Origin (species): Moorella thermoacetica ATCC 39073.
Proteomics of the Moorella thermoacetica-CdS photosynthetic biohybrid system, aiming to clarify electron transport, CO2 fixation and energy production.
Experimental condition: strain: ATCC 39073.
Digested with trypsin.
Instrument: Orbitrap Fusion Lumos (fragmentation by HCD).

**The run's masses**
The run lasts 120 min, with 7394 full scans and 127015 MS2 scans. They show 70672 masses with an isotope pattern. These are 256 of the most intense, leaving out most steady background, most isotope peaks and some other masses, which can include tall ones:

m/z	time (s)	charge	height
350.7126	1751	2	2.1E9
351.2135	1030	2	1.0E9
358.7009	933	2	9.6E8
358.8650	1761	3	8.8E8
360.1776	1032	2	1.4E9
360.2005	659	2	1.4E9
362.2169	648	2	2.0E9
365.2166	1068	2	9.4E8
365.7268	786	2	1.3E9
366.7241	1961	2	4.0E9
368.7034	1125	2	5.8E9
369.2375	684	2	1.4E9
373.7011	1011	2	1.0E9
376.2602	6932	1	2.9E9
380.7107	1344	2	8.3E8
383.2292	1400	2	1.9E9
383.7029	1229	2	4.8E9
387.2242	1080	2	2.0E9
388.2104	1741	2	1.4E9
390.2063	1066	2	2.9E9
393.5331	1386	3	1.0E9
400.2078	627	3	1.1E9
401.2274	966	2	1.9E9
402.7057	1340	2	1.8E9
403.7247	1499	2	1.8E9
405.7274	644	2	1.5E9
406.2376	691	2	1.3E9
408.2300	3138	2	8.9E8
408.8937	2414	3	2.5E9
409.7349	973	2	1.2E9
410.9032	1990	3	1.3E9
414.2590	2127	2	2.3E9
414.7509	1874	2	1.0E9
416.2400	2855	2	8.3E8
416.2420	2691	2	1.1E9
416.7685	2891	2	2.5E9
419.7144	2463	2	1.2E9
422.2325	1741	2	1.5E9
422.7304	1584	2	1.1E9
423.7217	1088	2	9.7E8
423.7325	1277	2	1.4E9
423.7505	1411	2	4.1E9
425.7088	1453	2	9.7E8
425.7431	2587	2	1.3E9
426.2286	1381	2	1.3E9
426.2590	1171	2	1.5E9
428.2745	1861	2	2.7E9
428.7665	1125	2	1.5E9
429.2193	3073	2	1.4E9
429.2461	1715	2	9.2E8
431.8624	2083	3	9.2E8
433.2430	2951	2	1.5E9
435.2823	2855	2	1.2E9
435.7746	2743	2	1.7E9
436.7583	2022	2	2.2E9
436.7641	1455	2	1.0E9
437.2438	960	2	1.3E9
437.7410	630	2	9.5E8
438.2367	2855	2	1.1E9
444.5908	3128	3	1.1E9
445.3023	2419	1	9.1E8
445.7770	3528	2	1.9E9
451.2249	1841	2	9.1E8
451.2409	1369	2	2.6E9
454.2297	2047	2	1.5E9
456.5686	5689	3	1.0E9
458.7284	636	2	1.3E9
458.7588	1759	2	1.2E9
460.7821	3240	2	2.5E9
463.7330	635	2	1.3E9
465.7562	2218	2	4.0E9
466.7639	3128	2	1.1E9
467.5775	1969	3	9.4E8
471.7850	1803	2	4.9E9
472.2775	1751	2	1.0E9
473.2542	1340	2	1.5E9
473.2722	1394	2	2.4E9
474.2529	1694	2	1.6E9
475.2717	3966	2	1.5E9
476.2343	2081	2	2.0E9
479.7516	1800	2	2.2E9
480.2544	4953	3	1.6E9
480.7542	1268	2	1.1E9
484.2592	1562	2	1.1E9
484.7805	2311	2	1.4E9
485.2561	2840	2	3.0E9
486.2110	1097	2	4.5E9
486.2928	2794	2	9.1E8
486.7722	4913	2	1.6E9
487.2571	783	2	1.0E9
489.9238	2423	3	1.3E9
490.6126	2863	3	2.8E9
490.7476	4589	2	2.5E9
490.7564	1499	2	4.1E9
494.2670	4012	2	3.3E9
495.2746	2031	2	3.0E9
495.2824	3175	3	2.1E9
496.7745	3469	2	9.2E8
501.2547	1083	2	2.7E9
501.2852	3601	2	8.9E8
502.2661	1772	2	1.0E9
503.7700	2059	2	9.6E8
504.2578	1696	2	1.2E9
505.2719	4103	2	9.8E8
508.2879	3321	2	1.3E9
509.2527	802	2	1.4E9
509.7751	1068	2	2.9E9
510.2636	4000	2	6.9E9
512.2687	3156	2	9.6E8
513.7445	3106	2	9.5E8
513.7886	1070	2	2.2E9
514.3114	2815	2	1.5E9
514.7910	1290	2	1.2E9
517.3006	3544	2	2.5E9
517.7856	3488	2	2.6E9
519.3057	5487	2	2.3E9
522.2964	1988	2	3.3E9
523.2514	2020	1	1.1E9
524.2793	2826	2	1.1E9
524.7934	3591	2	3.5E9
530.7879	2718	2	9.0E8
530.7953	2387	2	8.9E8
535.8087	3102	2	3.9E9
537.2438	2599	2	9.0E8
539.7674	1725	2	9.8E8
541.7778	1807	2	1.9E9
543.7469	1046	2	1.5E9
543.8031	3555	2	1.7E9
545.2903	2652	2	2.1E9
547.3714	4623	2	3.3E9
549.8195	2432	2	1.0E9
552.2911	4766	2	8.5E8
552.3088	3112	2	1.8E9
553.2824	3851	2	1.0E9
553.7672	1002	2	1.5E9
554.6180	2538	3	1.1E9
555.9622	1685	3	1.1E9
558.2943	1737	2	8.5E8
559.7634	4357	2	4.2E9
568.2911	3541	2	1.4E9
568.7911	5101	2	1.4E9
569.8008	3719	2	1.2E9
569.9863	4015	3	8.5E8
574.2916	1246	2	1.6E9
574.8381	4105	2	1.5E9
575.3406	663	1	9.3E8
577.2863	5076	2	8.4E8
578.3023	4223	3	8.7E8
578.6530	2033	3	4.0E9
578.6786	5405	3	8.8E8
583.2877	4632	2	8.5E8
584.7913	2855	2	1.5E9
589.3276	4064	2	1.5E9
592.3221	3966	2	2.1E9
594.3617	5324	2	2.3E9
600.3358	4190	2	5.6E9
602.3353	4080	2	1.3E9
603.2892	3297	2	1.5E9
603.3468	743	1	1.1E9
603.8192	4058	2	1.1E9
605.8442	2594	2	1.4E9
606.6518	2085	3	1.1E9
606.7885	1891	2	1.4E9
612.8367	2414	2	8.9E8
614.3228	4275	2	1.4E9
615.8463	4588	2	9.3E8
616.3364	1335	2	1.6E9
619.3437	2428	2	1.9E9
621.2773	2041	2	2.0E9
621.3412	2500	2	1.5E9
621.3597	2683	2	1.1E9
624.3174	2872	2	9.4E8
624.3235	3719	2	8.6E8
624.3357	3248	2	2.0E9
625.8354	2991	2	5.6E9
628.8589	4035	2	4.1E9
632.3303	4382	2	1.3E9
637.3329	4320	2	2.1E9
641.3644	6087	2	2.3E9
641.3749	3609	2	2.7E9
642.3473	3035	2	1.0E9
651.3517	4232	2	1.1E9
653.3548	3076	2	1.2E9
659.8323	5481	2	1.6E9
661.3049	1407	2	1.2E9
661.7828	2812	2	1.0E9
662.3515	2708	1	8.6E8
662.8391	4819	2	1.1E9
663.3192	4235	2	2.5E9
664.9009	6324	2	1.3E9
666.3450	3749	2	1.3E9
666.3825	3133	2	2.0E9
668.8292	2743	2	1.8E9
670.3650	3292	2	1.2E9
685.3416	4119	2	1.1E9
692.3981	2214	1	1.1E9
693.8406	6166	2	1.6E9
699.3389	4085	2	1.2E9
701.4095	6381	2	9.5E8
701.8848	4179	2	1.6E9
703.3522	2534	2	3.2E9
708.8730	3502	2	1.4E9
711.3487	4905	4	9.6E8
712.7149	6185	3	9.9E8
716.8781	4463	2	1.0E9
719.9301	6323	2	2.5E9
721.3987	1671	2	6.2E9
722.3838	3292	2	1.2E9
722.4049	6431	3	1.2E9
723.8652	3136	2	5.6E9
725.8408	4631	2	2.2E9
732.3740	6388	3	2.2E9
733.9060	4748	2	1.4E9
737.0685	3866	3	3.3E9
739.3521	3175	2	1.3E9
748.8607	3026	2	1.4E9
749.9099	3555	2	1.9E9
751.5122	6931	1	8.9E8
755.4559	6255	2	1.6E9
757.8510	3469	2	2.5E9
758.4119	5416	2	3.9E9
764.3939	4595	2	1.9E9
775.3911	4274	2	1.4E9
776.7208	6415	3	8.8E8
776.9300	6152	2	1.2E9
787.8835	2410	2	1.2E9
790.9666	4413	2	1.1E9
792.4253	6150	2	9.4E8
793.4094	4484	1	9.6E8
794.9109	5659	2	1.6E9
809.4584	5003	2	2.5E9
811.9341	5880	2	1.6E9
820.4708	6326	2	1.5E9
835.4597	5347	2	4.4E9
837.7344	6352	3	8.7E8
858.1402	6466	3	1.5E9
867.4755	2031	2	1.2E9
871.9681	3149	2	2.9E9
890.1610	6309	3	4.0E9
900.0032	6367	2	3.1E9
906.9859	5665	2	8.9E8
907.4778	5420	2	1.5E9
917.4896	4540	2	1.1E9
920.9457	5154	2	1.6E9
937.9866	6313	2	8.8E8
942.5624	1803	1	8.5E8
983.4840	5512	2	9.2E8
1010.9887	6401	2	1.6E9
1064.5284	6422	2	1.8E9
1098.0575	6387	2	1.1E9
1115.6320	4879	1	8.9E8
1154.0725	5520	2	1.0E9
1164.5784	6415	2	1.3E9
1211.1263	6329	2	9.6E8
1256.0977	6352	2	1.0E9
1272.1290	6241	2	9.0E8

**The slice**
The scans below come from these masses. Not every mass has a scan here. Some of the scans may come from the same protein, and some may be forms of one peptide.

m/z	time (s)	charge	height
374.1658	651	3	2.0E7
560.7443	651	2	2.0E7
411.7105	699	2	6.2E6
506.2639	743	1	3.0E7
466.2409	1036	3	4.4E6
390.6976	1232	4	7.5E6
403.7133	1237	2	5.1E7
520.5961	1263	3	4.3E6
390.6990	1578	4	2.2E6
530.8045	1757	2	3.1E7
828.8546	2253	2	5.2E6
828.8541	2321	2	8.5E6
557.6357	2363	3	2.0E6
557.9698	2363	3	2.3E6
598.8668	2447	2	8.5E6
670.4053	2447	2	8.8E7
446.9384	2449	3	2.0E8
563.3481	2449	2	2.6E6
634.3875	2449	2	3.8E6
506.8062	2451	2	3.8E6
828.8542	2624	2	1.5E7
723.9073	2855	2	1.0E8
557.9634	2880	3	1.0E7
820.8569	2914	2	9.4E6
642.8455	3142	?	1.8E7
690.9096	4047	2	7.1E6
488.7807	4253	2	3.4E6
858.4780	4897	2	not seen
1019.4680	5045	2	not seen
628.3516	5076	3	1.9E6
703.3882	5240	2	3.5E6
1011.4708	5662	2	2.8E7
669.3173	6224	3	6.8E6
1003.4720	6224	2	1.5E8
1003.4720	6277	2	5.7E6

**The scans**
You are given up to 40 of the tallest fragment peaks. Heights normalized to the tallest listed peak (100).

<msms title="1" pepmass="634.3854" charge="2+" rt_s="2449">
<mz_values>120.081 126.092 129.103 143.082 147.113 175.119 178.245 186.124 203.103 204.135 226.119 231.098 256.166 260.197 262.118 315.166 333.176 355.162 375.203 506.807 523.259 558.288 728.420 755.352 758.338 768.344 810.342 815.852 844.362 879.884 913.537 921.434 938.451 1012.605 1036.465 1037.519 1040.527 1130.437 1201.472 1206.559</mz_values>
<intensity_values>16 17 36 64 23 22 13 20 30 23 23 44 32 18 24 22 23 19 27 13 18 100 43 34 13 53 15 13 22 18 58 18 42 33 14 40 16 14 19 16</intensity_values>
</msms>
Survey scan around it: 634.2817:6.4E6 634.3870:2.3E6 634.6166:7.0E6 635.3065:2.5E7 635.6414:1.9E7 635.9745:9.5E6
Identified fragments: y1 +K = 147.11 | y2 +L = 260.20 | y6 = 728.42 | y8 +GK = 913.54 | y9 +V = 1012.61 | y9^2 = 506.81 | b2 +AA = 143.08 | b3 +I = 256.17 | y1-18 = 129.10
Match: AAIVGKPLEELK [50%]; alternatively AALVGKPLEELK [50%]
I/L variants: identical fragment masses.
Protein: Acetate kinase (ackA, Q2RJY3)

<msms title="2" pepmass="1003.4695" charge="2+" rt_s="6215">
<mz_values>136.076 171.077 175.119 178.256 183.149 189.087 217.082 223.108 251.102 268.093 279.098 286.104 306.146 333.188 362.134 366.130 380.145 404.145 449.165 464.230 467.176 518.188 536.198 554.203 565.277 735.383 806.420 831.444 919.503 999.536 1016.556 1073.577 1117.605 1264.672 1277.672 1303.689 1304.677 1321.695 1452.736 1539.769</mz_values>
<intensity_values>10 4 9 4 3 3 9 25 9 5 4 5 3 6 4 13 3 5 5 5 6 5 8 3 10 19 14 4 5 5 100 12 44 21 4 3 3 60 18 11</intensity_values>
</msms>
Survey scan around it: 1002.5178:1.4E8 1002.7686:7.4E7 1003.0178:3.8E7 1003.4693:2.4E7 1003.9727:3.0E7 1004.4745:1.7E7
Identified fragments: y1 +R = 175.12 | y3 +GT = 333.19 | y4 +M = 464.23 | y5 +T = 565.28 | y7 +GL = 735.38 | y8 +A = 806.42 | y9 +L = 919.50 | y10 +P = 1016.56 | y11 +T = 1117.61 | y12 +F = 1264.67 | y13 +G = 1321.70 | y14 +M = 1452.74 | y15 +S = 1539.77 | b2 +SY = 251.10 | b3 +D = 366.13 | b4 +T = 467.18 | y10-17 = 999.54 | y13-18 = 1303.69 | y13-17 = 1304.68 | b4-18 = 449.17 | b5-18 = 536.20 | a2 = 223.11 | int. TS-18 = 171.08 | int. TS = 189.09 | int. DT = 217.08 | int. YD = 279.10 | int. GFT = 306.15 | int. YDT-18 = 362.13 | int. YDT = 380.15 | immonium Y = 136.08
Match: SYDTSMGFTPLAGLTMGTR [99%]
Protein: Acetate kinase (ackA, Q2RJY3)

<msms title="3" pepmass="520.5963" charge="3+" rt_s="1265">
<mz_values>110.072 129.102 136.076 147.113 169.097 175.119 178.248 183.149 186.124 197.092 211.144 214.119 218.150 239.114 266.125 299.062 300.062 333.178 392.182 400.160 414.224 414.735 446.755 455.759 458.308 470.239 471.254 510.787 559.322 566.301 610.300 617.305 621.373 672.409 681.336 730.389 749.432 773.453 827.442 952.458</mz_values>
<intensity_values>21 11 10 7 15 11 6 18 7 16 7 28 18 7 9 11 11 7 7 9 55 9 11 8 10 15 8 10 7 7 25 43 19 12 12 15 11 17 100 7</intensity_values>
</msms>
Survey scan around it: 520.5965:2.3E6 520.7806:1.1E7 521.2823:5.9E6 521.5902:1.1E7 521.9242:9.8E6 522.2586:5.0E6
Identified fragments: y1 +R = 175.12 | y4 +VAL = 458.31 | y5 +Y = 621.37 | y6 +Q = 749.43 | y10^2 = 566.30 | immonium H = 110.07 | immonium Y = 136.08
Match: YGAHGTSHQYVALR [90%]
Protein: Acetate kinase (ackA, Q2RJY3)
Likely interfering peptide: VNPIFHDAK (2+), giving y1 = 147.11 | b2 = 214.12 | y2 = 218.15 | y3 = 333.18 | y4 = 470.24 | y5 = 617.31 | y6 = 730.39 | y7 = 827.44

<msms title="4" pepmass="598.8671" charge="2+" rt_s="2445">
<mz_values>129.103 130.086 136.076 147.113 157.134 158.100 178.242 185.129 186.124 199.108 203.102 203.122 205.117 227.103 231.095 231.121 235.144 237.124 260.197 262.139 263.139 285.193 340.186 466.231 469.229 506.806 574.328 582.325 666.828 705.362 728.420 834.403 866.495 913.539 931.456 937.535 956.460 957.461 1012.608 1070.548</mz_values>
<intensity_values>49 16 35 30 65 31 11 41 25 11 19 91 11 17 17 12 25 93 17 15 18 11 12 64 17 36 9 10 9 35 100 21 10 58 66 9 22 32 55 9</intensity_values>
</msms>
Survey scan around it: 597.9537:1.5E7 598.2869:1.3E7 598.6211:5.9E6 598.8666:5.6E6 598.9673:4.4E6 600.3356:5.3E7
Identified fragments: y1 +K = 147.11 | y2 +L = 260.20 | y6 = 728.42 | y8 +GK = 913.54 | y9 +V = 1012.61 | y9^2 = 506.81 | b2 +AI = 185.13 | b9 = 937.54 | y1-18 = 129.10 | y1-17 = 130.09 | a2 = 157.13 | int. VGK = 285.19 | int. PLE = 340.19 | int. PLEE = 469.23
Match: AIVGKPLEELK [50%]; alternatively ALVGKPLEELK [50%]
I/L variants: identical fragment masses.
Protein: Acetate kinase (ackA, Q2RJY3)

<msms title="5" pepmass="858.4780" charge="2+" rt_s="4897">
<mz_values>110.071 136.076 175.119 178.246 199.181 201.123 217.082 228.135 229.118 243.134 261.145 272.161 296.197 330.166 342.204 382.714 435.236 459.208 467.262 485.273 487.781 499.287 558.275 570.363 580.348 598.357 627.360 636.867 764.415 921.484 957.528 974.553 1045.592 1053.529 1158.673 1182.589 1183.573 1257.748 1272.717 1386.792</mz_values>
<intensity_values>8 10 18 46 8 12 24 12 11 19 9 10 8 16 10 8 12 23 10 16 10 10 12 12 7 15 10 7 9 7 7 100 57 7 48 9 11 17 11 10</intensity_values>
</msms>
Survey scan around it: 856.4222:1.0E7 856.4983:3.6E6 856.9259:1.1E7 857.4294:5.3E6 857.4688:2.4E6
Identified fragments: y1 +R = 175.12 | y6 = 627.36 | y7 +H = 764.42 | y9 +PL = 974.55 | y9^2 = 487.78 | y10 +A = 1045.59 | y11 +L = 1158.67 | y12 +V = 1257.75 | y13 +E = 1386.79 | b2 +SE = 217.08 | b3 +L = 330.17 | b4 +E = 459.21 | b5 +V = 558.28 | y9-17 = 957.53 | int. EV-28 = 201.12 | int. EV = 229.12 | int. EL = 243.13 | int. LEV = 342.20 | immonium H = 110.07
Match: SELEVLAPLHNGPALR [99%]
Protein: Acetate kinase (ackA, Q2RJY3)

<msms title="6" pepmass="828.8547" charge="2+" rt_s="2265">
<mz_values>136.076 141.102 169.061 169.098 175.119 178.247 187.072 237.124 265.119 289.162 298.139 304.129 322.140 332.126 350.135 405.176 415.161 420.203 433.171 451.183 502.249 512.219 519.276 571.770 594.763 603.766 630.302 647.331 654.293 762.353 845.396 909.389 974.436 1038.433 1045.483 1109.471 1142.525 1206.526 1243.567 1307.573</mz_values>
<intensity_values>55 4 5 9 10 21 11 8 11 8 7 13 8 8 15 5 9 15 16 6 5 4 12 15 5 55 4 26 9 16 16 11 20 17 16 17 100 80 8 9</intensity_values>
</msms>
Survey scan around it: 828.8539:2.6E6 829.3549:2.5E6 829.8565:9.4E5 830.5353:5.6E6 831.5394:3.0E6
Identified fragments: y1 +R = 175.12 | y2 +N = 289.16 | y3 +M = 420.20 | y4 +V = 519.28 | y5 +Q = 647.33 | y6 +D = 762.35 | y7 +M[Oxidation] = 909.39 | y8 +E = 1038.43 | y9 +A = 1109.47 | y10 +P = 1206.53 | y10^2 = 603.77 | y11 +T = 1307.57 | y11^2 = 654.29 | b2 +EG = 187.07 | b3 +Y = 350.14 | b4 +T = 451.18 | y4-17 = 502.25 | y5-17 = 630.30 | y7-64 = 845.40 | y8-64 = 974.44 | y10-64 = 1142.53 | y10-64^2 = 571.77 | y10-18^2 = 594.76 | y11-64 = 1243.57 | b2-18 = 169.06 | b3-18 = 332.13 | b4-18 = 433.17 | a3 = 322.14 | int. PA-28 = 141.10 | int. PA = 169.10 | int. YT-28 = 237.12 | int. YT = 265.12 | int. PAE = 298.14 | immonium Y = 136.08
Match: EGYTPAEM[Oxidation]DQVMNR [99%]
Protein: Acetate kinase (ackA, Q2RJY3)

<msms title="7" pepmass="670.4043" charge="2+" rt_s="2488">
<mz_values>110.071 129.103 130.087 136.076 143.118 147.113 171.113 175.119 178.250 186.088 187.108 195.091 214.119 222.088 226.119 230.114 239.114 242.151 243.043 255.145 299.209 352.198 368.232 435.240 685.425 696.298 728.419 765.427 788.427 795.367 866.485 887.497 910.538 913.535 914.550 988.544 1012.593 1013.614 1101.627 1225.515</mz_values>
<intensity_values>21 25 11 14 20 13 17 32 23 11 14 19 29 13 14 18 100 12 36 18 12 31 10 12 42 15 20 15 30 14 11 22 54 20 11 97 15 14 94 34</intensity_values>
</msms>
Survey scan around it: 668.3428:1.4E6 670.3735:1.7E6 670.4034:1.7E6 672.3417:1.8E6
Identified fragments: y1 +K = 147.11 | y6 = 728.42 | y8 +GK = 913.54 | b3 +AAA = 214.12 | y1-18 = 129.10 | y1-17 = 130.09
Match: AAAIVGKPLEELK at M+1 [45%]; alternatively AAALVGKPLEELK at M+1 [45%]
I/L variants: identical fragment masses.
Protein: Acetate kinase (ackA, Q2RJY3)

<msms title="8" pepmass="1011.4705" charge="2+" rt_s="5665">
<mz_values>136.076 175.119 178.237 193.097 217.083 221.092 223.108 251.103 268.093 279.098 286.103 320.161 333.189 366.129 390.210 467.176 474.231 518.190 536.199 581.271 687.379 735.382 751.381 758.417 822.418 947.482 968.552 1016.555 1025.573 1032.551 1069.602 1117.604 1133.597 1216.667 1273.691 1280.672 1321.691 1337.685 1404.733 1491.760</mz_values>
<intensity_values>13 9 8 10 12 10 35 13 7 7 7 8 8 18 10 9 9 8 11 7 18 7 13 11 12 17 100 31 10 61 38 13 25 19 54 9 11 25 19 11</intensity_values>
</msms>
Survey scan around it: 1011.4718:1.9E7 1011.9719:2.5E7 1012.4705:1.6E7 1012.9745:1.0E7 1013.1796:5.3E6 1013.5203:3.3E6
Compared with scan 2, the neutral mass is about 16.00 Da heavier. Recurring here: scan 2's b2, b3, b4, y1 and y3. Moved by the same mass: scan 2's y5 to 581.27, y7 to 751.38, y8 to 822.42, y10 to 1032.55, y11 to 1133.60.
Identified fragments: y1 +R = 175.12 | y3 +GT = 333.19 | y5 +TM[Oxidation] = 581.27 | y7 +GL = 751.38 | y8 +A = 822.42 | y10 +PL = 1032.55 | y11 +T = 1133.60 | y12 +F = 1280.67 | y13 +G = 1337.69 | b2 +SY = 251.10 | b3 +D = 366.13 | b4 +T = 467.18 | y7-64 = 687.38 | y8-64 = 758.42 | y10-64 = 968.55 | y11-64 = 1069.60 | y12-64 = 1216.67 | y13-64 = 1273.69 | y14-64 = 1404.73 | y15-64 = 1491.76 | b5-18 = 536.20 | a2 = 223.11 | immonium Y = 136.08
Match: SYDTSMGFTPLAGLTM[Oxidation]GTR [99%]
Protein: Acetate kinase (ackA, Q2RJY3)

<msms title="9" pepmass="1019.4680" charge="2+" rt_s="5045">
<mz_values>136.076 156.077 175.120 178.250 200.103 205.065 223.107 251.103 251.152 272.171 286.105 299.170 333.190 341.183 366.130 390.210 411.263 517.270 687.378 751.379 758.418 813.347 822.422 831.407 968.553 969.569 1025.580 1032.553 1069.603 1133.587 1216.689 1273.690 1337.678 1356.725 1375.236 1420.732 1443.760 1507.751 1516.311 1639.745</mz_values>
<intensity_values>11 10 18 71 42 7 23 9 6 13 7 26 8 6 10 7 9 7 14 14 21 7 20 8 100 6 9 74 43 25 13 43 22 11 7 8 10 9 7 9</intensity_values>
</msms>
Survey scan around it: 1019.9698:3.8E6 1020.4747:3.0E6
Relative to scan 8, this peptide measures about 15.99 Da heavier. Recurring here: that scan's b2, b3, y1, y3, y7, y8 and y10.
Identified fragments: y1 +R = 175.12 | y3 +GT = 333.19 | y7 = 751.38 | y8 +A = 822.42 | y10 +PL = 1032.55 | b2 +SY = 251.10 | b3 +D = 366.13 | y5-64 = 517.27 | y7-64 = 687.38 | y8-64 = 758.42 | y10-64 = 968.55 | y11-64 = 1069.60 | y13-64 = 1273.69 | y14-64 = 1420.73 | a2 = 223.11 | immonium Y = 136.08
Match: SYDTSM[Oxidation]GFTPLAGLTM[Oxidation]GTR [99%]
Protein: Acetate kinase (ackA, Q2RJY3)

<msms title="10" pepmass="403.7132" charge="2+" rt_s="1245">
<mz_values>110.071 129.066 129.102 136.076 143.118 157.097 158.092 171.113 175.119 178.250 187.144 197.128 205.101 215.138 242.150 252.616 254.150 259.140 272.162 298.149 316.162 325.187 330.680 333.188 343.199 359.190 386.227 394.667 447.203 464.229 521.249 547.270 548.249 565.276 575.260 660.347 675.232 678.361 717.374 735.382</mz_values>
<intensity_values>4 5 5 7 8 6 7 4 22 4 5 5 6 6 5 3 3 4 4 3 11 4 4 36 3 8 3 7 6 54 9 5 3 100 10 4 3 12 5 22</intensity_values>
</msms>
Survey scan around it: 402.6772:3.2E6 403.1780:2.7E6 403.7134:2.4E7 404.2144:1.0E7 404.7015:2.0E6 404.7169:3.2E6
Relative to scan 2, the neutral mass is about 1199.51 Da lighter. Shared peaks include scan 2's y1, y3, y4, y5 and y7.
Identified fragments: y1 +R = 175.12 | y3 +GT = 333.19 | y4 +M = 464.23 | y5 +T = 565.28 | y6 +L = 678.36 | y7 +G = 735.38 | b2 +AG = 129.07 | b3 +L = 242.15 | b4 +T = 343.20 | y1-17 = 158.09 | y2-17 = 259.14 | y3-17 = 316.16 | y4-17 = 447.20 | y5-18 = 547.27 | y5-17 = 548.25 | y6-18 = 660.35 | y6-18^2 = 330.68 | y7-18 = 717.37 | y7-18^2 = 359.19 | b4-18 = 325.19 | int. GL-28 = 143.12 | int. GL = 171.11 | int. LT-28 = 187.14 | int. LT-18 = 197.13 | int. LT = 215.14 | int. GLT-18 = 254.15 | int. GLT = 272.16
Match: AGLTMGTR [99%]
Protein: Acetate kinase (ackA, Q2RJY3)

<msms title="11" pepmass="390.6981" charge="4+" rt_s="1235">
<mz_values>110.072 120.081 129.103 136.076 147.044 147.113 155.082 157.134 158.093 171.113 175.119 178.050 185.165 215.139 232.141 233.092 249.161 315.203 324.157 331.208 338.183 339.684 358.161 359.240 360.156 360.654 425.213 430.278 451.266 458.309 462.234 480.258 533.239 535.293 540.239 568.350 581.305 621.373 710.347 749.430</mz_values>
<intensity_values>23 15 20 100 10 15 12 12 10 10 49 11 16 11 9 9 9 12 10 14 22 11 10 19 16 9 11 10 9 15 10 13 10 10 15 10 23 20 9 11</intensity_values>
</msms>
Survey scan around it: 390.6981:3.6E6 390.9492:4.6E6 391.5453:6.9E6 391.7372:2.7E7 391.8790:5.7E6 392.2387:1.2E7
The same neutral mass as scan 3, in a different charge state. Shared peaks include that scan's y1, y4, y5 and y6.
Identified fragments: y1 +R = 175.12 | y3 +AL = 359.24 | y4 +V = 458.31 | y5 +Y = 621.37 | y6 +Q = 749.43 | y1-17 = 158.09 | int. QYVA = 462.23 | immonium H = 110.07 | immonium Y = 136.08
Match: YGAHGTSHQYVALR [90%]
Protein: Acetate kinase (ackA, Q2RJY3)

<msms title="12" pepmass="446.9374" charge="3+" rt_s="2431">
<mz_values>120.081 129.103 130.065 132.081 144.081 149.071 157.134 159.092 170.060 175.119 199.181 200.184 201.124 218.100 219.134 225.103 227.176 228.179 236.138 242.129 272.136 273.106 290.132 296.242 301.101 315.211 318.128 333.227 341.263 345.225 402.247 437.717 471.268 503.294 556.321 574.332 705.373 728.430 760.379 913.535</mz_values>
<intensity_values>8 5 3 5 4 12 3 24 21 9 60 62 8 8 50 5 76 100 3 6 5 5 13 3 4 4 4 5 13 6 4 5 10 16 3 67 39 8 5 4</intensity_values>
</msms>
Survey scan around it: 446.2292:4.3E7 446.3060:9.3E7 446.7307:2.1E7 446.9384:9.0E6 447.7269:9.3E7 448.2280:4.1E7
Identified fragments: y6 = 728.43 | y8 +GK = 913.54 | y1-18 = 129.10
Match: AAAIVGKPLEELK [30%]; alternatively AAALVGKPLEELK [30%]
I/L variants: identical fragment masses.
Protein: Acetate kinase (ackA, Q2RJY3), if the peptide is right
Likely interfering peptide: WMATLNR (2+), giving y1 = 175.12 | b2 = 318.13 | y3 = 402.25 | y4 = 503.29 | y5 = 574.33 | y6 = 705.37

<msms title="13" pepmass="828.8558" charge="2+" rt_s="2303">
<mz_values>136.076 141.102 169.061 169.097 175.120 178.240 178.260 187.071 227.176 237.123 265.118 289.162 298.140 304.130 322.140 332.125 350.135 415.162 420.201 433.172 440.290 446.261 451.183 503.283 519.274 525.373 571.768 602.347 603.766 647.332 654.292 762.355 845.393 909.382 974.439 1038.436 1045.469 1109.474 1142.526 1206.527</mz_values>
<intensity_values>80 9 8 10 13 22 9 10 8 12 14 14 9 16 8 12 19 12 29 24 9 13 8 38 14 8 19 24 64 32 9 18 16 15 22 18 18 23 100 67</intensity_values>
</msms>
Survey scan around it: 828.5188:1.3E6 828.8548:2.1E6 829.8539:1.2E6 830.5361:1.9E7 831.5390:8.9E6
Same precursor as scan 6. Shared peaks include that scan's y4, y5, y6, y8, y9, y10, y10^2 and y11^2.
Identified fragments: y1 +R = 175.12 | y2 +N = 289.16 | y3 +M = 420.20 | y4 +V = 519.27 | y5 +Q = 647.33 | y6 +D = 762.36 | y8 +EM[Oxidation] = 1038.44 | y9 +A = 1109.47 | y10 +P = 1206.53 | y10^2 = 603.77 | y11^2 +T = 654.29 | b2 +EG = 187.07 | b3 +Y = 350.14 | b4 +T = 451.18 | y7-64 = 845.39 | y8-64 = 974.44 | y9-64 = 1045.47 | y10-64 = 1142.53 | y10-64^2 = 571.77 | b2-18 = 169.06 | b3-18 = 332.13 | b4-18 = 433.17 | a3 = 322.14 | int. PA-28 = 141.10 | int. PA = 169.10 | int. YT-28 = 237.12 | int. YT = 265.12 | int. PAE = 298.14 | immonium Y = 136.08
Match: EGYTPAEM[Oxidation]DQVMNR [99%]
Protein: Acetate kinase (ackA, Q2RJY3)

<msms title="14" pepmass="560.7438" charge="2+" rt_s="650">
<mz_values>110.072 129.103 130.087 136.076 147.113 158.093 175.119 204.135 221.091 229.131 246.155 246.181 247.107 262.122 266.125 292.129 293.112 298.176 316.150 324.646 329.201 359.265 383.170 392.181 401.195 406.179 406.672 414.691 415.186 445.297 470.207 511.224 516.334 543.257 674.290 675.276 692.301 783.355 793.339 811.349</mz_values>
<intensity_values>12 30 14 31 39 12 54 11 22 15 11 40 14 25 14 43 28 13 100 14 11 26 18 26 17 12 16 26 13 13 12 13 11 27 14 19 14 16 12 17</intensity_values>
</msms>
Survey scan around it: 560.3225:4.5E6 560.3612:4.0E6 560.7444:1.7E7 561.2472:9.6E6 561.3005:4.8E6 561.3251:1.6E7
Identified fragments: y6 = 692.30 | y7^2 +H = 415.19 | b2 +YG = 221.09 | b3 +A = 292.13 | b7 = 674.29 | b8 +H = 811.35 | b8^2 = 406.18 | b9^2 +Q = 470.21 | y2-17 = 293.11 | y6-17 = 675.28 | y7-17^2 = 406.67 | b8-18 = 793.34 | a8 = 783.36 | int. GAH = 266.13 | int. HGTS = 383.17 | immonium H = 110.07 | immonium Y = 136.08
Match: YGAHGTSHQY [99%]
Protein: Acetate kinase (ackA, Q2RJY3)

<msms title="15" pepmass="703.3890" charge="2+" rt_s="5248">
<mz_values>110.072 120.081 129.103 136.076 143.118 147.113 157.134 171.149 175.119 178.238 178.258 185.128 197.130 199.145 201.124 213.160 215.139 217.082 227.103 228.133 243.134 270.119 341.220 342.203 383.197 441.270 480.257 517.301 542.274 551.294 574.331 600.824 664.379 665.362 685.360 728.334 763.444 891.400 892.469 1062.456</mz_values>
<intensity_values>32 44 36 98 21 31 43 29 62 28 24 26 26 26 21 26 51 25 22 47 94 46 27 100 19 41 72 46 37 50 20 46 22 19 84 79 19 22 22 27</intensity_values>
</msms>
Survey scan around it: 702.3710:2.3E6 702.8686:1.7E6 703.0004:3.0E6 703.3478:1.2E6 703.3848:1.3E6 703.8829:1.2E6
Identified fragments: y2 +HN = 270.12 | y3 +L = 383.20 | y4 +P = 480.26 | y5 +A = 551.29 | y6 +L = 664.38 | y7 +V = 763.44 | b2 +AI = 185.13 | a2 = 157.13 | int. LEV = 342.20 | immonium H = 110.07
Match: AISELEVLAPLHN [99%]
Protein: Acetate kinase (ackA, Q2RJY3)

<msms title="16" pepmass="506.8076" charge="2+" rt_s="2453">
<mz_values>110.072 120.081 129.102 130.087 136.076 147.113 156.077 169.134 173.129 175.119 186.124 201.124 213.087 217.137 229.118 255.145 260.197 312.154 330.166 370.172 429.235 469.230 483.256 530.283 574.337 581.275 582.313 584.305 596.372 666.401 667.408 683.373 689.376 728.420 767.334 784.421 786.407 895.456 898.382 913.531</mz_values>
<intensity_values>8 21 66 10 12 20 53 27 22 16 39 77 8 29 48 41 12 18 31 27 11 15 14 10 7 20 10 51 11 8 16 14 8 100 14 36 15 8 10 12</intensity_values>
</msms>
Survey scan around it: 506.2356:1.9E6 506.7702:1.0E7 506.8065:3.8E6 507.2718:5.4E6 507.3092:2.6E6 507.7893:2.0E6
Identified fragments: y1 +K = 147.11 | y2 +L = 260.20 | y6 = 728.42 | y8 +GK = 913.53 | y1-17 = 130.09 | a2 = 129.10 | int. PLEE = 469.23 | int. PLEEL = 582.31
Match: VGKPLEELK [99%]
Protein: Acetate kinase (ackA, Q2RJY3)

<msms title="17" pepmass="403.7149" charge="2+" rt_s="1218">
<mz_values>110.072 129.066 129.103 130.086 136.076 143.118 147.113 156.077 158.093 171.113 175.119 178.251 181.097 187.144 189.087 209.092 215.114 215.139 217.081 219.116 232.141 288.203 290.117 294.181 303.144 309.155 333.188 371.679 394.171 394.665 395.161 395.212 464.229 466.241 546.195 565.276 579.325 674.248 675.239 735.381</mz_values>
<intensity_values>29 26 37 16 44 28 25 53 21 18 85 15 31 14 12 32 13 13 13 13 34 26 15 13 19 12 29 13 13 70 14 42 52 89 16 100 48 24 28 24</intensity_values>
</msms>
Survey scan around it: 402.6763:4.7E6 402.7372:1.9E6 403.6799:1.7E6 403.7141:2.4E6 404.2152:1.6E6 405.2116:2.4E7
Same precursor as scan 10 and at about the same time. Shared peaks include scan 10's b2, y1, y3, y4, y5 and y7.
Identified fragments: y1 +R = 175.12 | y3 +GT = 333.19 | y4 +M = 464.23 | y5 +T = 565.28 | y7 +GL = 735.38 | b2 +AG = 129.07 | y1-17 = 158.09 | int. TMG = 290.12
Match: AGLTMGTR [98%]
Protein: Acetate kinase (ackA, Q2RJY3)

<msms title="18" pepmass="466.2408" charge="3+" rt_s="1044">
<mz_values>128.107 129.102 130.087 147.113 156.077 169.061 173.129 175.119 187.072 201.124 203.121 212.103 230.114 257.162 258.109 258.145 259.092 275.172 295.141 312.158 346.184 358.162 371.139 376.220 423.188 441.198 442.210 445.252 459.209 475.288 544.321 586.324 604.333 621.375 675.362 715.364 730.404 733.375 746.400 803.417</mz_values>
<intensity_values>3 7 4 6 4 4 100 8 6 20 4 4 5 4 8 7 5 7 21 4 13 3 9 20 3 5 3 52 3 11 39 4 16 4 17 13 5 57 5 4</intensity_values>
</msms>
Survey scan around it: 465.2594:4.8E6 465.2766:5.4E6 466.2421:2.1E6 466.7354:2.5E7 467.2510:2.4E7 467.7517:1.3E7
Identified fragments: y1 +R = 175.12 | y5 = 621.38
Match: GAHGTSHQYVALR [40%]
Protein: Acetate kinase (ackA, Q2RJY3), if the peptide is right

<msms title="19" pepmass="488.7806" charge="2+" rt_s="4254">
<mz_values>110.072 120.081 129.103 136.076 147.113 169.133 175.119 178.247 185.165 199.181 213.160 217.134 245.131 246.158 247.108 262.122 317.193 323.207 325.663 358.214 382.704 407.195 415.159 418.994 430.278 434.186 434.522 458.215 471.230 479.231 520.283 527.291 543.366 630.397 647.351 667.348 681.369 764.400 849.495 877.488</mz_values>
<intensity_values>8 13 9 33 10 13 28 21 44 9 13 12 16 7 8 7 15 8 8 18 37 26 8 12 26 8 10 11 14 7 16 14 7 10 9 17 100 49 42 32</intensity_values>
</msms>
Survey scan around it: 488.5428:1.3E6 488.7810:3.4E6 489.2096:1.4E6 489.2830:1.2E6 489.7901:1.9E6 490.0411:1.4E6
Identified fragments: y1 +K = 147.11 | y3 +ME = 407.20 | y4 +L = 520.28 | y5 +F = 667.35 | y6 +P = 764.40 | y6^2 = 382.70 | b2 +IV = 213.16 | y1-18 = 129.10 | y5-17^2 = 325.66 | a2 = 185.17 | int. PFL = 358.21 | immonium F = 120.08
Match: IVPFLMEK [99%]
Protein: Acetate kinase (ackA, Q2RJY3)

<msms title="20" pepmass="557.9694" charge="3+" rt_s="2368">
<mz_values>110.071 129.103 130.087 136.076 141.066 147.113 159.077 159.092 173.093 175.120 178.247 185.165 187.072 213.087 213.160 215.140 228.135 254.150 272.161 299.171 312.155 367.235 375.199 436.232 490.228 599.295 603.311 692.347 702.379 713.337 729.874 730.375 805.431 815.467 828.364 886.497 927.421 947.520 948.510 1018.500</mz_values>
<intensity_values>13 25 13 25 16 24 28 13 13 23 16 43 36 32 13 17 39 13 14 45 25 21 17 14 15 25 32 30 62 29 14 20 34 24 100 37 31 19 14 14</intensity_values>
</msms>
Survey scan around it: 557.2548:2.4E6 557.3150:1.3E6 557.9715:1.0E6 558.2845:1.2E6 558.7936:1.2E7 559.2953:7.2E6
Identified fragments: y1 +K = 147.11 | y10 = 947.52 | y14^2 = 729.87 | b2 +VI = 213.16 | y1-18 = 129.10 | y1-17 = 130.09 | a2 = 185.17 | immonium H = 110.07 | y14^2 iso1 = 730.38
Match: VITC[Carbamidomethyl]HLGNGSSITAIK at M+1 [60%]
Protein: Acetate kinase (ackA, Q2RJY3), if the peptide is right

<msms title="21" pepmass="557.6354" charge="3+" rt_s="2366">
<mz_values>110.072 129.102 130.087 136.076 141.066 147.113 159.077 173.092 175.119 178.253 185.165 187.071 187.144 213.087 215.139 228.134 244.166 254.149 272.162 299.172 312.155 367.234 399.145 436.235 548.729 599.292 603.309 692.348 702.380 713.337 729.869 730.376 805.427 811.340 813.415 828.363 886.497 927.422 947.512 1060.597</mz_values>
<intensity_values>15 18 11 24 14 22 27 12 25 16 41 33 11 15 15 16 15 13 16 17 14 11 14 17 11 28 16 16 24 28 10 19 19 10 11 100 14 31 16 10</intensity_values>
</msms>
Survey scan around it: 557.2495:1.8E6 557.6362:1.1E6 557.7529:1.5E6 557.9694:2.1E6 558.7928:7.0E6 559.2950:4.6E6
Identified fragments: y1 +K = 147.11 | y10 = 947.51 | y11 +L = 1060.60 | y14^2 +TC[Carbamidomethyl]H = 729.87 | y1-18 = 129.10 | y1-17 = 130.09 | a2 = 185.17 | immonium H = 110.07
Match: VITC[Carbamidomethyl]HLGNGSSITAIK [90%]
Protein: Acetate kinase (ackA, Q2RJY3)
Likely interfering peptide: INAIVLDNGGK (2+), giving b2 = 228.13 | b3 = 299.17 | y6 = 603.31 | y7 = 702.38 | y9 = 886.50

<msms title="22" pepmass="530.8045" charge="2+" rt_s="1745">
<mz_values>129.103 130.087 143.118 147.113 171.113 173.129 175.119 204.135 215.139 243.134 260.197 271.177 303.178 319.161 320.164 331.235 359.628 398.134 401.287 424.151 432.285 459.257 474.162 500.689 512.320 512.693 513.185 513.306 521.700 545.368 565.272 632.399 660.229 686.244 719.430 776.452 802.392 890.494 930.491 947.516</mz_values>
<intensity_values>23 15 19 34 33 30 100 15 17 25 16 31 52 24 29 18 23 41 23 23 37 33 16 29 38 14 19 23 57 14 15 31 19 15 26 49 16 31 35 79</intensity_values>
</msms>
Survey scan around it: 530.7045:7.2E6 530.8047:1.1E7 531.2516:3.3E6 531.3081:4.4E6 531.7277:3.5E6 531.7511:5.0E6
Identified fragments: y1 +K = 147.11 | y2 +I = 260.20 | y3 +A = 331.24 | y4 +T = 432.29 | y5 +I = 545.37 | y6 +S = 632.40 | y7 +S = 719.43 | y8 +G = 776.45 | y9 +N = 890.49 | y10 +G = 947.52 | b2 +LG = 171.11 | y1-18 = 129.10 | y1-17 = 130.09 | y10-17 = 930.49 | a2 = 143.12
Match: LGNGSSITAIK [99%]
Protein: Acetate kinase (ackA, Q2RJY3)

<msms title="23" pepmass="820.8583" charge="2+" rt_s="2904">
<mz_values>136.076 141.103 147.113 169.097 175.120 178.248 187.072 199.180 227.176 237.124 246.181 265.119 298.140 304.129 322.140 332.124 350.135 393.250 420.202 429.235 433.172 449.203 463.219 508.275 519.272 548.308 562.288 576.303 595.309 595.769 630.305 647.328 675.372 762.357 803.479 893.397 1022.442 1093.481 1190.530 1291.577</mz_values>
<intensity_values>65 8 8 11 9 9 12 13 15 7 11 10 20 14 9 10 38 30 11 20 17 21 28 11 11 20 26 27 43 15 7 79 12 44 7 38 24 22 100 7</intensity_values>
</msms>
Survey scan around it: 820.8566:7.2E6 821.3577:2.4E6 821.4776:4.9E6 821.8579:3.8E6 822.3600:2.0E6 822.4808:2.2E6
Against scan 6, this peptide measures about 15.99 Da lighter. Shared peaks include scan 6's b2, b3, y1, y3, y4, y5 and y6. Moved by the same mass, divided by the ion's charge: that scan's y7 to 893.40, y8 to 1022.44, y9 to 1093.48, y10 to 1190.53, y10^2 to 595.77.
Identified fragments: y1 +R = 175.12 | y3 +MN = 420.20 | y4 +V = 519.27 | y5 +Q = 647.33 | y6 +D = 762.36 | y7 +M = 893.40 | y8 +E = 1022.44 | y9 +A = 1093.48 | y10 +P = 1190.53 | y10^2 = 595.77 | y11 +T = 1291.58 | b2 +EG = 187.07 | b3 +Y = 350.14 | y5-17 = 630.31 | b3-18 = 332.12 | b4-18 = 433.17 | a3 = 322.14 | int. PA-28 = 141.10 | int. PA = 169.10 | int. YT-28 = 237.12 | int. YT = 265.12 | int. PAE = 298.14 | immonium Y = 136.08
Match: EGYTPAEMDQVMNR [99%]
Protein: Acetate kinase (ackA, Q2RJY3)

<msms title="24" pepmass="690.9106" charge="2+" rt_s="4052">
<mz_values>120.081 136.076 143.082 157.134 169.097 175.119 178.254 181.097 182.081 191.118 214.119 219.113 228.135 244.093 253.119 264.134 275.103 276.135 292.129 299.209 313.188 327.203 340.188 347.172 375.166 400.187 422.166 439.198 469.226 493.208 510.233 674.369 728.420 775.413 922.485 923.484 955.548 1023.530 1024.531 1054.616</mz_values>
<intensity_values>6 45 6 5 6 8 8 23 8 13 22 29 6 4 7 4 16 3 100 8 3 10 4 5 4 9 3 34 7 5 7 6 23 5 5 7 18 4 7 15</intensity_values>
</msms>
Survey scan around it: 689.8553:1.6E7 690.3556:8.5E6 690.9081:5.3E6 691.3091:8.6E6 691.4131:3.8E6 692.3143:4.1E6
Identified fragments: y6 = 728.42 | y8 +GK[Acetyl] = 955.55 | y9 +V = 1054.62 | b2 +AA = 143.08 | b3 +A = 214.12 | b4 +I = 327.20 | a4 = 299.21
Match: AAAIVGK[Acetyl]PLEELK [20%]; alternatively AAALVGK[Acetyl]PLEELK [20%]
I/L variants: identical fragment masses.
Protein: Acetate kinase (ackA, Q2RJY3), if the peptide is right

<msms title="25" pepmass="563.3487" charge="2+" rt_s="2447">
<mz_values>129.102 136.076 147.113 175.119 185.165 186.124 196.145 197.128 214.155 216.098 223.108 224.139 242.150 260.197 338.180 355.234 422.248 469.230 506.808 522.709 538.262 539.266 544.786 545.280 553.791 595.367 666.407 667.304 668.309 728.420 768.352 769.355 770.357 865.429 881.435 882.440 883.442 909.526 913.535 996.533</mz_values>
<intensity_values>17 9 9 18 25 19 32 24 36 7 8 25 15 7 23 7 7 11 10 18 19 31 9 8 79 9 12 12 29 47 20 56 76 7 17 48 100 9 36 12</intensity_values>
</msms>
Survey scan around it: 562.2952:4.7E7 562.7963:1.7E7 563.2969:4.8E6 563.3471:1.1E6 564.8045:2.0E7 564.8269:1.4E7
Identified fragments: y1 +K = 147.11 | y2 +L = 260.20 | y6 = 728.42 | y8 +GK = 913.54 | y9^2 +V = 506.81 | y1-18 = 129.10 | a2 = 185.17
Match: IVGKPLEELK [45%]; alternatively LVGKPLEELK [40%]
I/L variants: identical fragment masses.
Protein: Acetate kinase (ackA, Q2RJY3)

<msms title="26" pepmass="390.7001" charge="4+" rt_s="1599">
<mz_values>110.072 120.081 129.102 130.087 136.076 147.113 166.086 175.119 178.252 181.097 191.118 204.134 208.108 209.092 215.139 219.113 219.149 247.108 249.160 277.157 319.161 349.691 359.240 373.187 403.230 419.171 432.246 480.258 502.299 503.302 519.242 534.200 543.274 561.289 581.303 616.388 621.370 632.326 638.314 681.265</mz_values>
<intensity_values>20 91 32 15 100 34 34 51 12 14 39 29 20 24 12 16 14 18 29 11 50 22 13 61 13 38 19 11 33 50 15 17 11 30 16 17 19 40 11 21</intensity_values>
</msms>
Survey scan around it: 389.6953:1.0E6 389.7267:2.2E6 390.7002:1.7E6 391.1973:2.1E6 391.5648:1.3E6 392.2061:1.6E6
Same precursor as scan 11, but 6 min later. The peaks in common include that scan's y1, y3 and y5.
Identified fragments: y1 +R = 175.12 | y3 +AL = 359.24 | y5 +YV = 621.37 | immonium H = 110.07 | immonium Y = 136.08
Match: YGAHGTSHQYVALR [60%]
Protein: Acetate kinase (ackA, Q2RJY3), if the peptide is right

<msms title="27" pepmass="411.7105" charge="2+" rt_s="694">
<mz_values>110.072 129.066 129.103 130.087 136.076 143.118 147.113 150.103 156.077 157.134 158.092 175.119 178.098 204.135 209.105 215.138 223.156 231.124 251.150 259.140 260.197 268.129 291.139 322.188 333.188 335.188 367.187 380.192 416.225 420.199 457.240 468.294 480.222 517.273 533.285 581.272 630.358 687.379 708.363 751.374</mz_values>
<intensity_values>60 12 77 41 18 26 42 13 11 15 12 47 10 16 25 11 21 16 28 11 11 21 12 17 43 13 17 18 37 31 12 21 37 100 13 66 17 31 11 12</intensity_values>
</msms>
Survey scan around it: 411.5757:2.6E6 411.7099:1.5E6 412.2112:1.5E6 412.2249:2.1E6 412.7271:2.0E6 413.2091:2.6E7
Compared with scan 17, the neutral mass is about 15.99 Da heavier. Recurring here: that scan's b2, y1 and y3. Shifted by that mass: that scan's y4 to 480.22, y5 to 581.27, y7 to 751.37.
Identified fragments: y1 +R = 175.12 | y3 +GT = 333.19 | y4 +M[Oxidation] = 480.22 | y5 +T = 581.27 | y5^2 = 291.14 | y7 +GL = 751.37 | b2 +AG = 129.07 | y1-17 = 158.09 | y2-17 = 259.14 | y4-64 = 416.23 | y5-64 = 517.27 | y6-64 = 630.36 | y7-64 = 687.38 | y7-18^2 = 367.19
Match: AGLTM[Oxidation]GTR [99%]
Protein: Acetate kinase (ackA, Q2RJY3)

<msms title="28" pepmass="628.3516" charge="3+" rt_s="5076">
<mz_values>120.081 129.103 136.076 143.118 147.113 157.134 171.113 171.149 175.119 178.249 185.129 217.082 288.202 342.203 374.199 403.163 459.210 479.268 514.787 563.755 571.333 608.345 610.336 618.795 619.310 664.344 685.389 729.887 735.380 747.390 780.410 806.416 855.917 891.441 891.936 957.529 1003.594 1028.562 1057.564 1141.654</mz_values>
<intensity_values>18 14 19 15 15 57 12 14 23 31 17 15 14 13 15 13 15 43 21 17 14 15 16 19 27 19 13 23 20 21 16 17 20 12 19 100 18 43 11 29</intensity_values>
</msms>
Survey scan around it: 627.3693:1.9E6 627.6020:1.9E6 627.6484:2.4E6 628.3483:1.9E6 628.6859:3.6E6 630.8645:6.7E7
Compared with scan 5, this peptide measures about 167.09 Da heavier. Recurring here: that scan's y1. Shifted by that mass, divided by the ion's charge: that scan's y9 to 1141.65 (y11 here), y9^2 to 571.33 (y11^2 here).
Identified fragments: y1 +R = 175.12 | y2 +L = 288.20 | y6 = 610.34 | y7 +H = 747.39 | y7^2 = 374.20 | y9 +PL = 957.53 | y9^2 = 479.27 | y10 +A = 1028.56 | y10^2 = 514.79 | y11 +L = 1141.65 | y11^2 = 571.33 | y13^2 +EV = 685.39 | b2 +AI = 185.13 | a2 = 157.13 | int. SE = 217.08 | int. LEV = 342.20 | int. SELE = 459.21
Match: AISELEVLAPLHN[Ammonia-loss]GPALR [70%]
Protein: Acetate kinase (ackA, Q2RJY3), if the peptide is right

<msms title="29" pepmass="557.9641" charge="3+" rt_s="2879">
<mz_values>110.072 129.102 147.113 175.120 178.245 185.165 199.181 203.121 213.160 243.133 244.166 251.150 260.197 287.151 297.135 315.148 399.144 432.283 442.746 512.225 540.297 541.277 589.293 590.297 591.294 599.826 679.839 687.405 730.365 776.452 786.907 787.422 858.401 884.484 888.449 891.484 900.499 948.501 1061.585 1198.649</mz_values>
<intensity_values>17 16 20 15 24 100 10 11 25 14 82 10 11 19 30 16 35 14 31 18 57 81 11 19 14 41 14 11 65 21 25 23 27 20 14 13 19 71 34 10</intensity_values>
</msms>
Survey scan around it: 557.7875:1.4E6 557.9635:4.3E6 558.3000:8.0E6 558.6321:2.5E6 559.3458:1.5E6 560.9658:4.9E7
Relative to scan 21, this peptide measures about 0.99 Da heavier. The peaks in common include that scan's y1. Moved by the same mass, divided by the ion's charge: scan 21's y10 to 948.50, y11 to 1061.59, y14^2 to 730.37.
Identified fragments: y1 +K = 147.11 | y2 +I = 260.20 | y4 +TA = 432.28 | y8 = 776.45 | y9 +N[Deamidated] = 891.48 | y10 +G = 948.50 | y11 +L = 1061.59 | y12 +H = 1198.65 | y12^2 = 599.83 | y13^2 +C[Carbamidomethyl] = 679.84 | y14^2 +T = 730.37 | y15^2 +I = 786.91 | b2 +VI = 213.16 | y1-18 = 129.10 | a2 = 185.17 | int. HL = 251.15 | int. TC[Carbamidomethyl]H = 399.14 | immonium H = 110.07
Match: VITC[Carbamidomethyl]HLGN[Deamidated]GSSITAIK [99%]
Protein: Acetate kinase (ackA, Q2RJY3)

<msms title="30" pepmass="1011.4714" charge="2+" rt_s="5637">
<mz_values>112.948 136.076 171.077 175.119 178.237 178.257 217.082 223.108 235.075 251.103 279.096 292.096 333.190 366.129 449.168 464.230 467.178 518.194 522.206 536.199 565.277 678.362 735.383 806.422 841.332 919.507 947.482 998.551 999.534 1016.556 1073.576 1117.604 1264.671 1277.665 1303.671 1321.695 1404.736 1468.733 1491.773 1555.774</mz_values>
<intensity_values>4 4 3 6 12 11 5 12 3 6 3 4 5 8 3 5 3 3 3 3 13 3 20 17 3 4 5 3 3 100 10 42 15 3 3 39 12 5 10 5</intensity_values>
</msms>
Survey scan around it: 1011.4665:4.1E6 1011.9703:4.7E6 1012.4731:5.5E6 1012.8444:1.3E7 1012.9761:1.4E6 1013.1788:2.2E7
Same precursor as scan 8 and at about the same time. A modification may sit on another residue here, which would move the fragments between the two sites. Shared peaks include scan 8's b2, b3, b4, y1 and y3.
Identified fragments: y1 +R = 175.12 | y3 +GT = 333.19 | y4 +M = 464.23 | y5 +T = 565.28 | y6 +L = 678.36 | y7 +G = 735.38 | y8 +A = 806.42 | y9 +L = 919.51 | y10 +P = 1016.56 | y11 +T = 1117.60 | y12 +F = 1264.67 | y13 +G = 1321.70 | y14 +M[Oxidation] = 1468.73 | y15 +S = 1555.77 | b2 +SY = 251.10 | b3 +D = 366.13 | b4 +T = 467.18 | y10-18 = 998.55 | y10-17 = 999.53 | y14-64 = 1404.74 | y15-64 = 1491.77 | b4-18 = 449.17 | b5-18 = 536.20 | b8-64 = 841.33 | a2 = 223.11 | int. DT = 217.08 | int. SM[Oxidation] = 235.08 | int. YD = 279.10 | int. SM[Oxidation]G = 292.10 | immonium Y = 136.08
Match: SYDTSM[Oxidation]GFTPLAGLTMGTR [99%]
Protein: Acetate kinase (ackA, Q2RJY3)

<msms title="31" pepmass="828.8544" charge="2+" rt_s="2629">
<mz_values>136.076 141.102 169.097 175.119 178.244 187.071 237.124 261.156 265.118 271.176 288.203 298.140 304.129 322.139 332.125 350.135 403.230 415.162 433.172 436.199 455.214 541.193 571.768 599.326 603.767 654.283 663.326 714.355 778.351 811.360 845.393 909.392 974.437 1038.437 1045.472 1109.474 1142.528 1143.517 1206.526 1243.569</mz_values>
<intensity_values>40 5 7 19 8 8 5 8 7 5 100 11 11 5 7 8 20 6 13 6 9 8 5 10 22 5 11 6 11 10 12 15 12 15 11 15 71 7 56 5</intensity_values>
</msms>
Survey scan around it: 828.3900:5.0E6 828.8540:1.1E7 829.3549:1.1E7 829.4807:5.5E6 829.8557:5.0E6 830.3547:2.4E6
The same precursor as scan 6, but 6 min later. A modification may sit on another residue here, which would move the fragments between the two sites. The peaks in common include that scan's b2, b3, y1, y7, y8, y9, y10 and y10^2.
Identified fragments: y1 +R = 175.12 | y3 +M[Oxidation]N = 436.20 | y5 +QV = 663.33 | y6 +D = 778.35 | y7 +M = 909.39 | y8 +E = 1038.44 | y9 +A = 1109.47 | y10 +P = 1206.53 | y10^2 = 603.77 | b2 +EG = 187.07 | b3 +Y = 350.14 | y5-64 = 599.33 | y6-64 = 714.36 | y7-64 = 845.39 | y8-64 = 974.44 | y9-64 = 1045.47 | y10-64 = 1142.53 | y10-64^2 = 571.77 | y11-64 = 1243.57 | b3-18 = 332.13 | b4-18 = 433.17 | a3 = 322.14 | int. PA-28 = 141.10 | int. PA = 169.10 | int. YT-28 = 237.12 | int. YT = 265.12 | int. PAE = 298.14 | immonium Y = 136.08
Match: EGYTPAEMDQVM[Oxidation]NR [99%]
Protein: Acetate kinase (ackA, Q2RJY3)

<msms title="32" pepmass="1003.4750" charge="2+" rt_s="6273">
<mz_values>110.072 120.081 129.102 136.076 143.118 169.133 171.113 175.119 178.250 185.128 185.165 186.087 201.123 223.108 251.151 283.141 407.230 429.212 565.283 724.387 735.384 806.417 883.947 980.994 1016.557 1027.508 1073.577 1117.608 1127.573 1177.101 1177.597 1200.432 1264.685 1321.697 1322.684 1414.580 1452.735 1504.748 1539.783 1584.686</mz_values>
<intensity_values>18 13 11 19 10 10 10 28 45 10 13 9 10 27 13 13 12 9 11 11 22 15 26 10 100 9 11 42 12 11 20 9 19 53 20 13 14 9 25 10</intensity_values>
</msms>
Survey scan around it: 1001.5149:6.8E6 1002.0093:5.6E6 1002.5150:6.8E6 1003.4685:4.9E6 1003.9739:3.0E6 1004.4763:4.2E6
Same precursor as scan 2. The peaks in common include scan 2's y7, y8, y10, y11, y12, y13, y14 and y15.
Identified fragments: y1 +R = 175.12 | y5 = 565.28 | y7 +GL = 735.38 | y8 +A = 806.42 | y10 +PL = 1016.56 | y11 +T = 1117.61 | y12 +F = 1264.69 | y13 +G = 1321.70 | y14 +M = 1452.74 | y15 +S = 1539.78 | a2 = 223.11 | int. GL-28 = 143.12 | int. GL = 171.11 | int. LA = 185.13 | immonium F = 120.08 | immonium Y = 136.08
Match: SYDTSMGFTPLAGLTMGTR [99%]
Protein: Acetate kinase (ackA, Q2RJY3)

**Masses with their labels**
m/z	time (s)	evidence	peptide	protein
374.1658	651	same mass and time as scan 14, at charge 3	YGAHGTSHQY	ackA
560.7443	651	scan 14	YGAHGTSHQY	ackA
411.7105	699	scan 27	AGLTM[Oxidation]GTR	ackA
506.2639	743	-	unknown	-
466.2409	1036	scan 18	GAHGTSHQYVALR (only a guess)	ackA, if the peptide is right
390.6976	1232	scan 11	YGAHGTSHQYVALR	ackA
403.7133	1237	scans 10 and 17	AGLTMGTR	ackA
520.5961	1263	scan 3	YGAHGTSHQYVALR	ackA
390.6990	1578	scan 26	YGAHGTSHQYVALR (uncertain)	ackA, if the peptide is right
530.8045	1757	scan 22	LGNGSSITAIK	ackA
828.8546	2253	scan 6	EGYTPAEM[Oxidation]DQVMNR	ackA
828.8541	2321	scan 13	EGYTPAEM[Oxidation]DQVMNR	ackA
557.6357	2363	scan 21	VITC[Carbamidomethyl]HLGNGSSITAIK	ackA
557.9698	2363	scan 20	VITC[Carbamidomethyl]HLGNGSSITAIK at M+1 (uncertain)	ackA, if the peptide is right
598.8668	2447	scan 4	AIVGKPLEELK (I or L uncertain)	ackA
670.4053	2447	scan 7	AAAIVGKPLEELK at M+1 (I or L uncertain)	ackA
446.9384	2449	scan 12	AAAIVGKPLEELK (only a guess)	ackA, if the peptide is right
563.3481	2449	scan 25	IVGKPLEELK (I or L uncertain)	ackA
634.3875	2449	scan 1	AAIVGKPLEELK (I or L uncertain)	ackA
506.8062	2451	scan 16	VGKPLEELK	ackA
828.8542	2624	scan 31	EGYTPAEMDQVM[Oxidation]NR	ackA
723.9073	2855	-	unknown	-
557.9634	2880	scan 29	VITC[Carbamidomethyl]HLGN[Deamidated]GSSITAIK	ackA
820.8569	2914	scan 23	EGYTPAEMDQVMNR	ackA
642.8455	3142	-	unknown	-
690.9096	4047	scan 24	AAAIVGK[Acetyl]PLEELK (only a guess)	ackA, if the peptide is right
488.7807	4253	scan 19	IVPFLMEK	ackA
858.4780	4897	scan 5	SELEVLAPLHNGPALR	ackA
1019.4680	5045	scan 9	SYDTSM[Oxidation]GFTPLAGLTM[Oxidation]GTR	ackA
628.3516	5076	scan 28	AISELEVLAPLHN[Ammonia-loss]GPALR (uncertain)	ackA, if the peptide is right
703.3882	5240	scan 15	AISELEVLAPLHN	ackA
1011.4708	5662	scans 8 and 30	SYDTSM[Oxidation]GFTPLAGLTMGTR	ackA
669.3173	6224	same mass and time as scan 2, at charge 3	SYDTSMGFTPLAGLTMGTR	ackA
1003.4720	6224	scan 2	SYDTSMGFTPLAGLTMGTR	ackA
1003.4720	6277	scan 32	SYDTSMGFTPLAGLTMGTR	ackA

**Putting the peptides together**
- Scans 1, 2, 3, 4, 5, 6, 7, 8, 9, 10, 11, 13, 14, 15, 16, 17, 19, 21, 22, 23, 25, 27, 29, 30, 31 and 32: 15 peptides of Acetate kinase (ackA, Q2RJY3). These scans cover residues 111-128, 176-218, 222-240 and 248-269 of its 397 residues. Scans 12, 18, 20, 24, 26 and 28 may belong here too.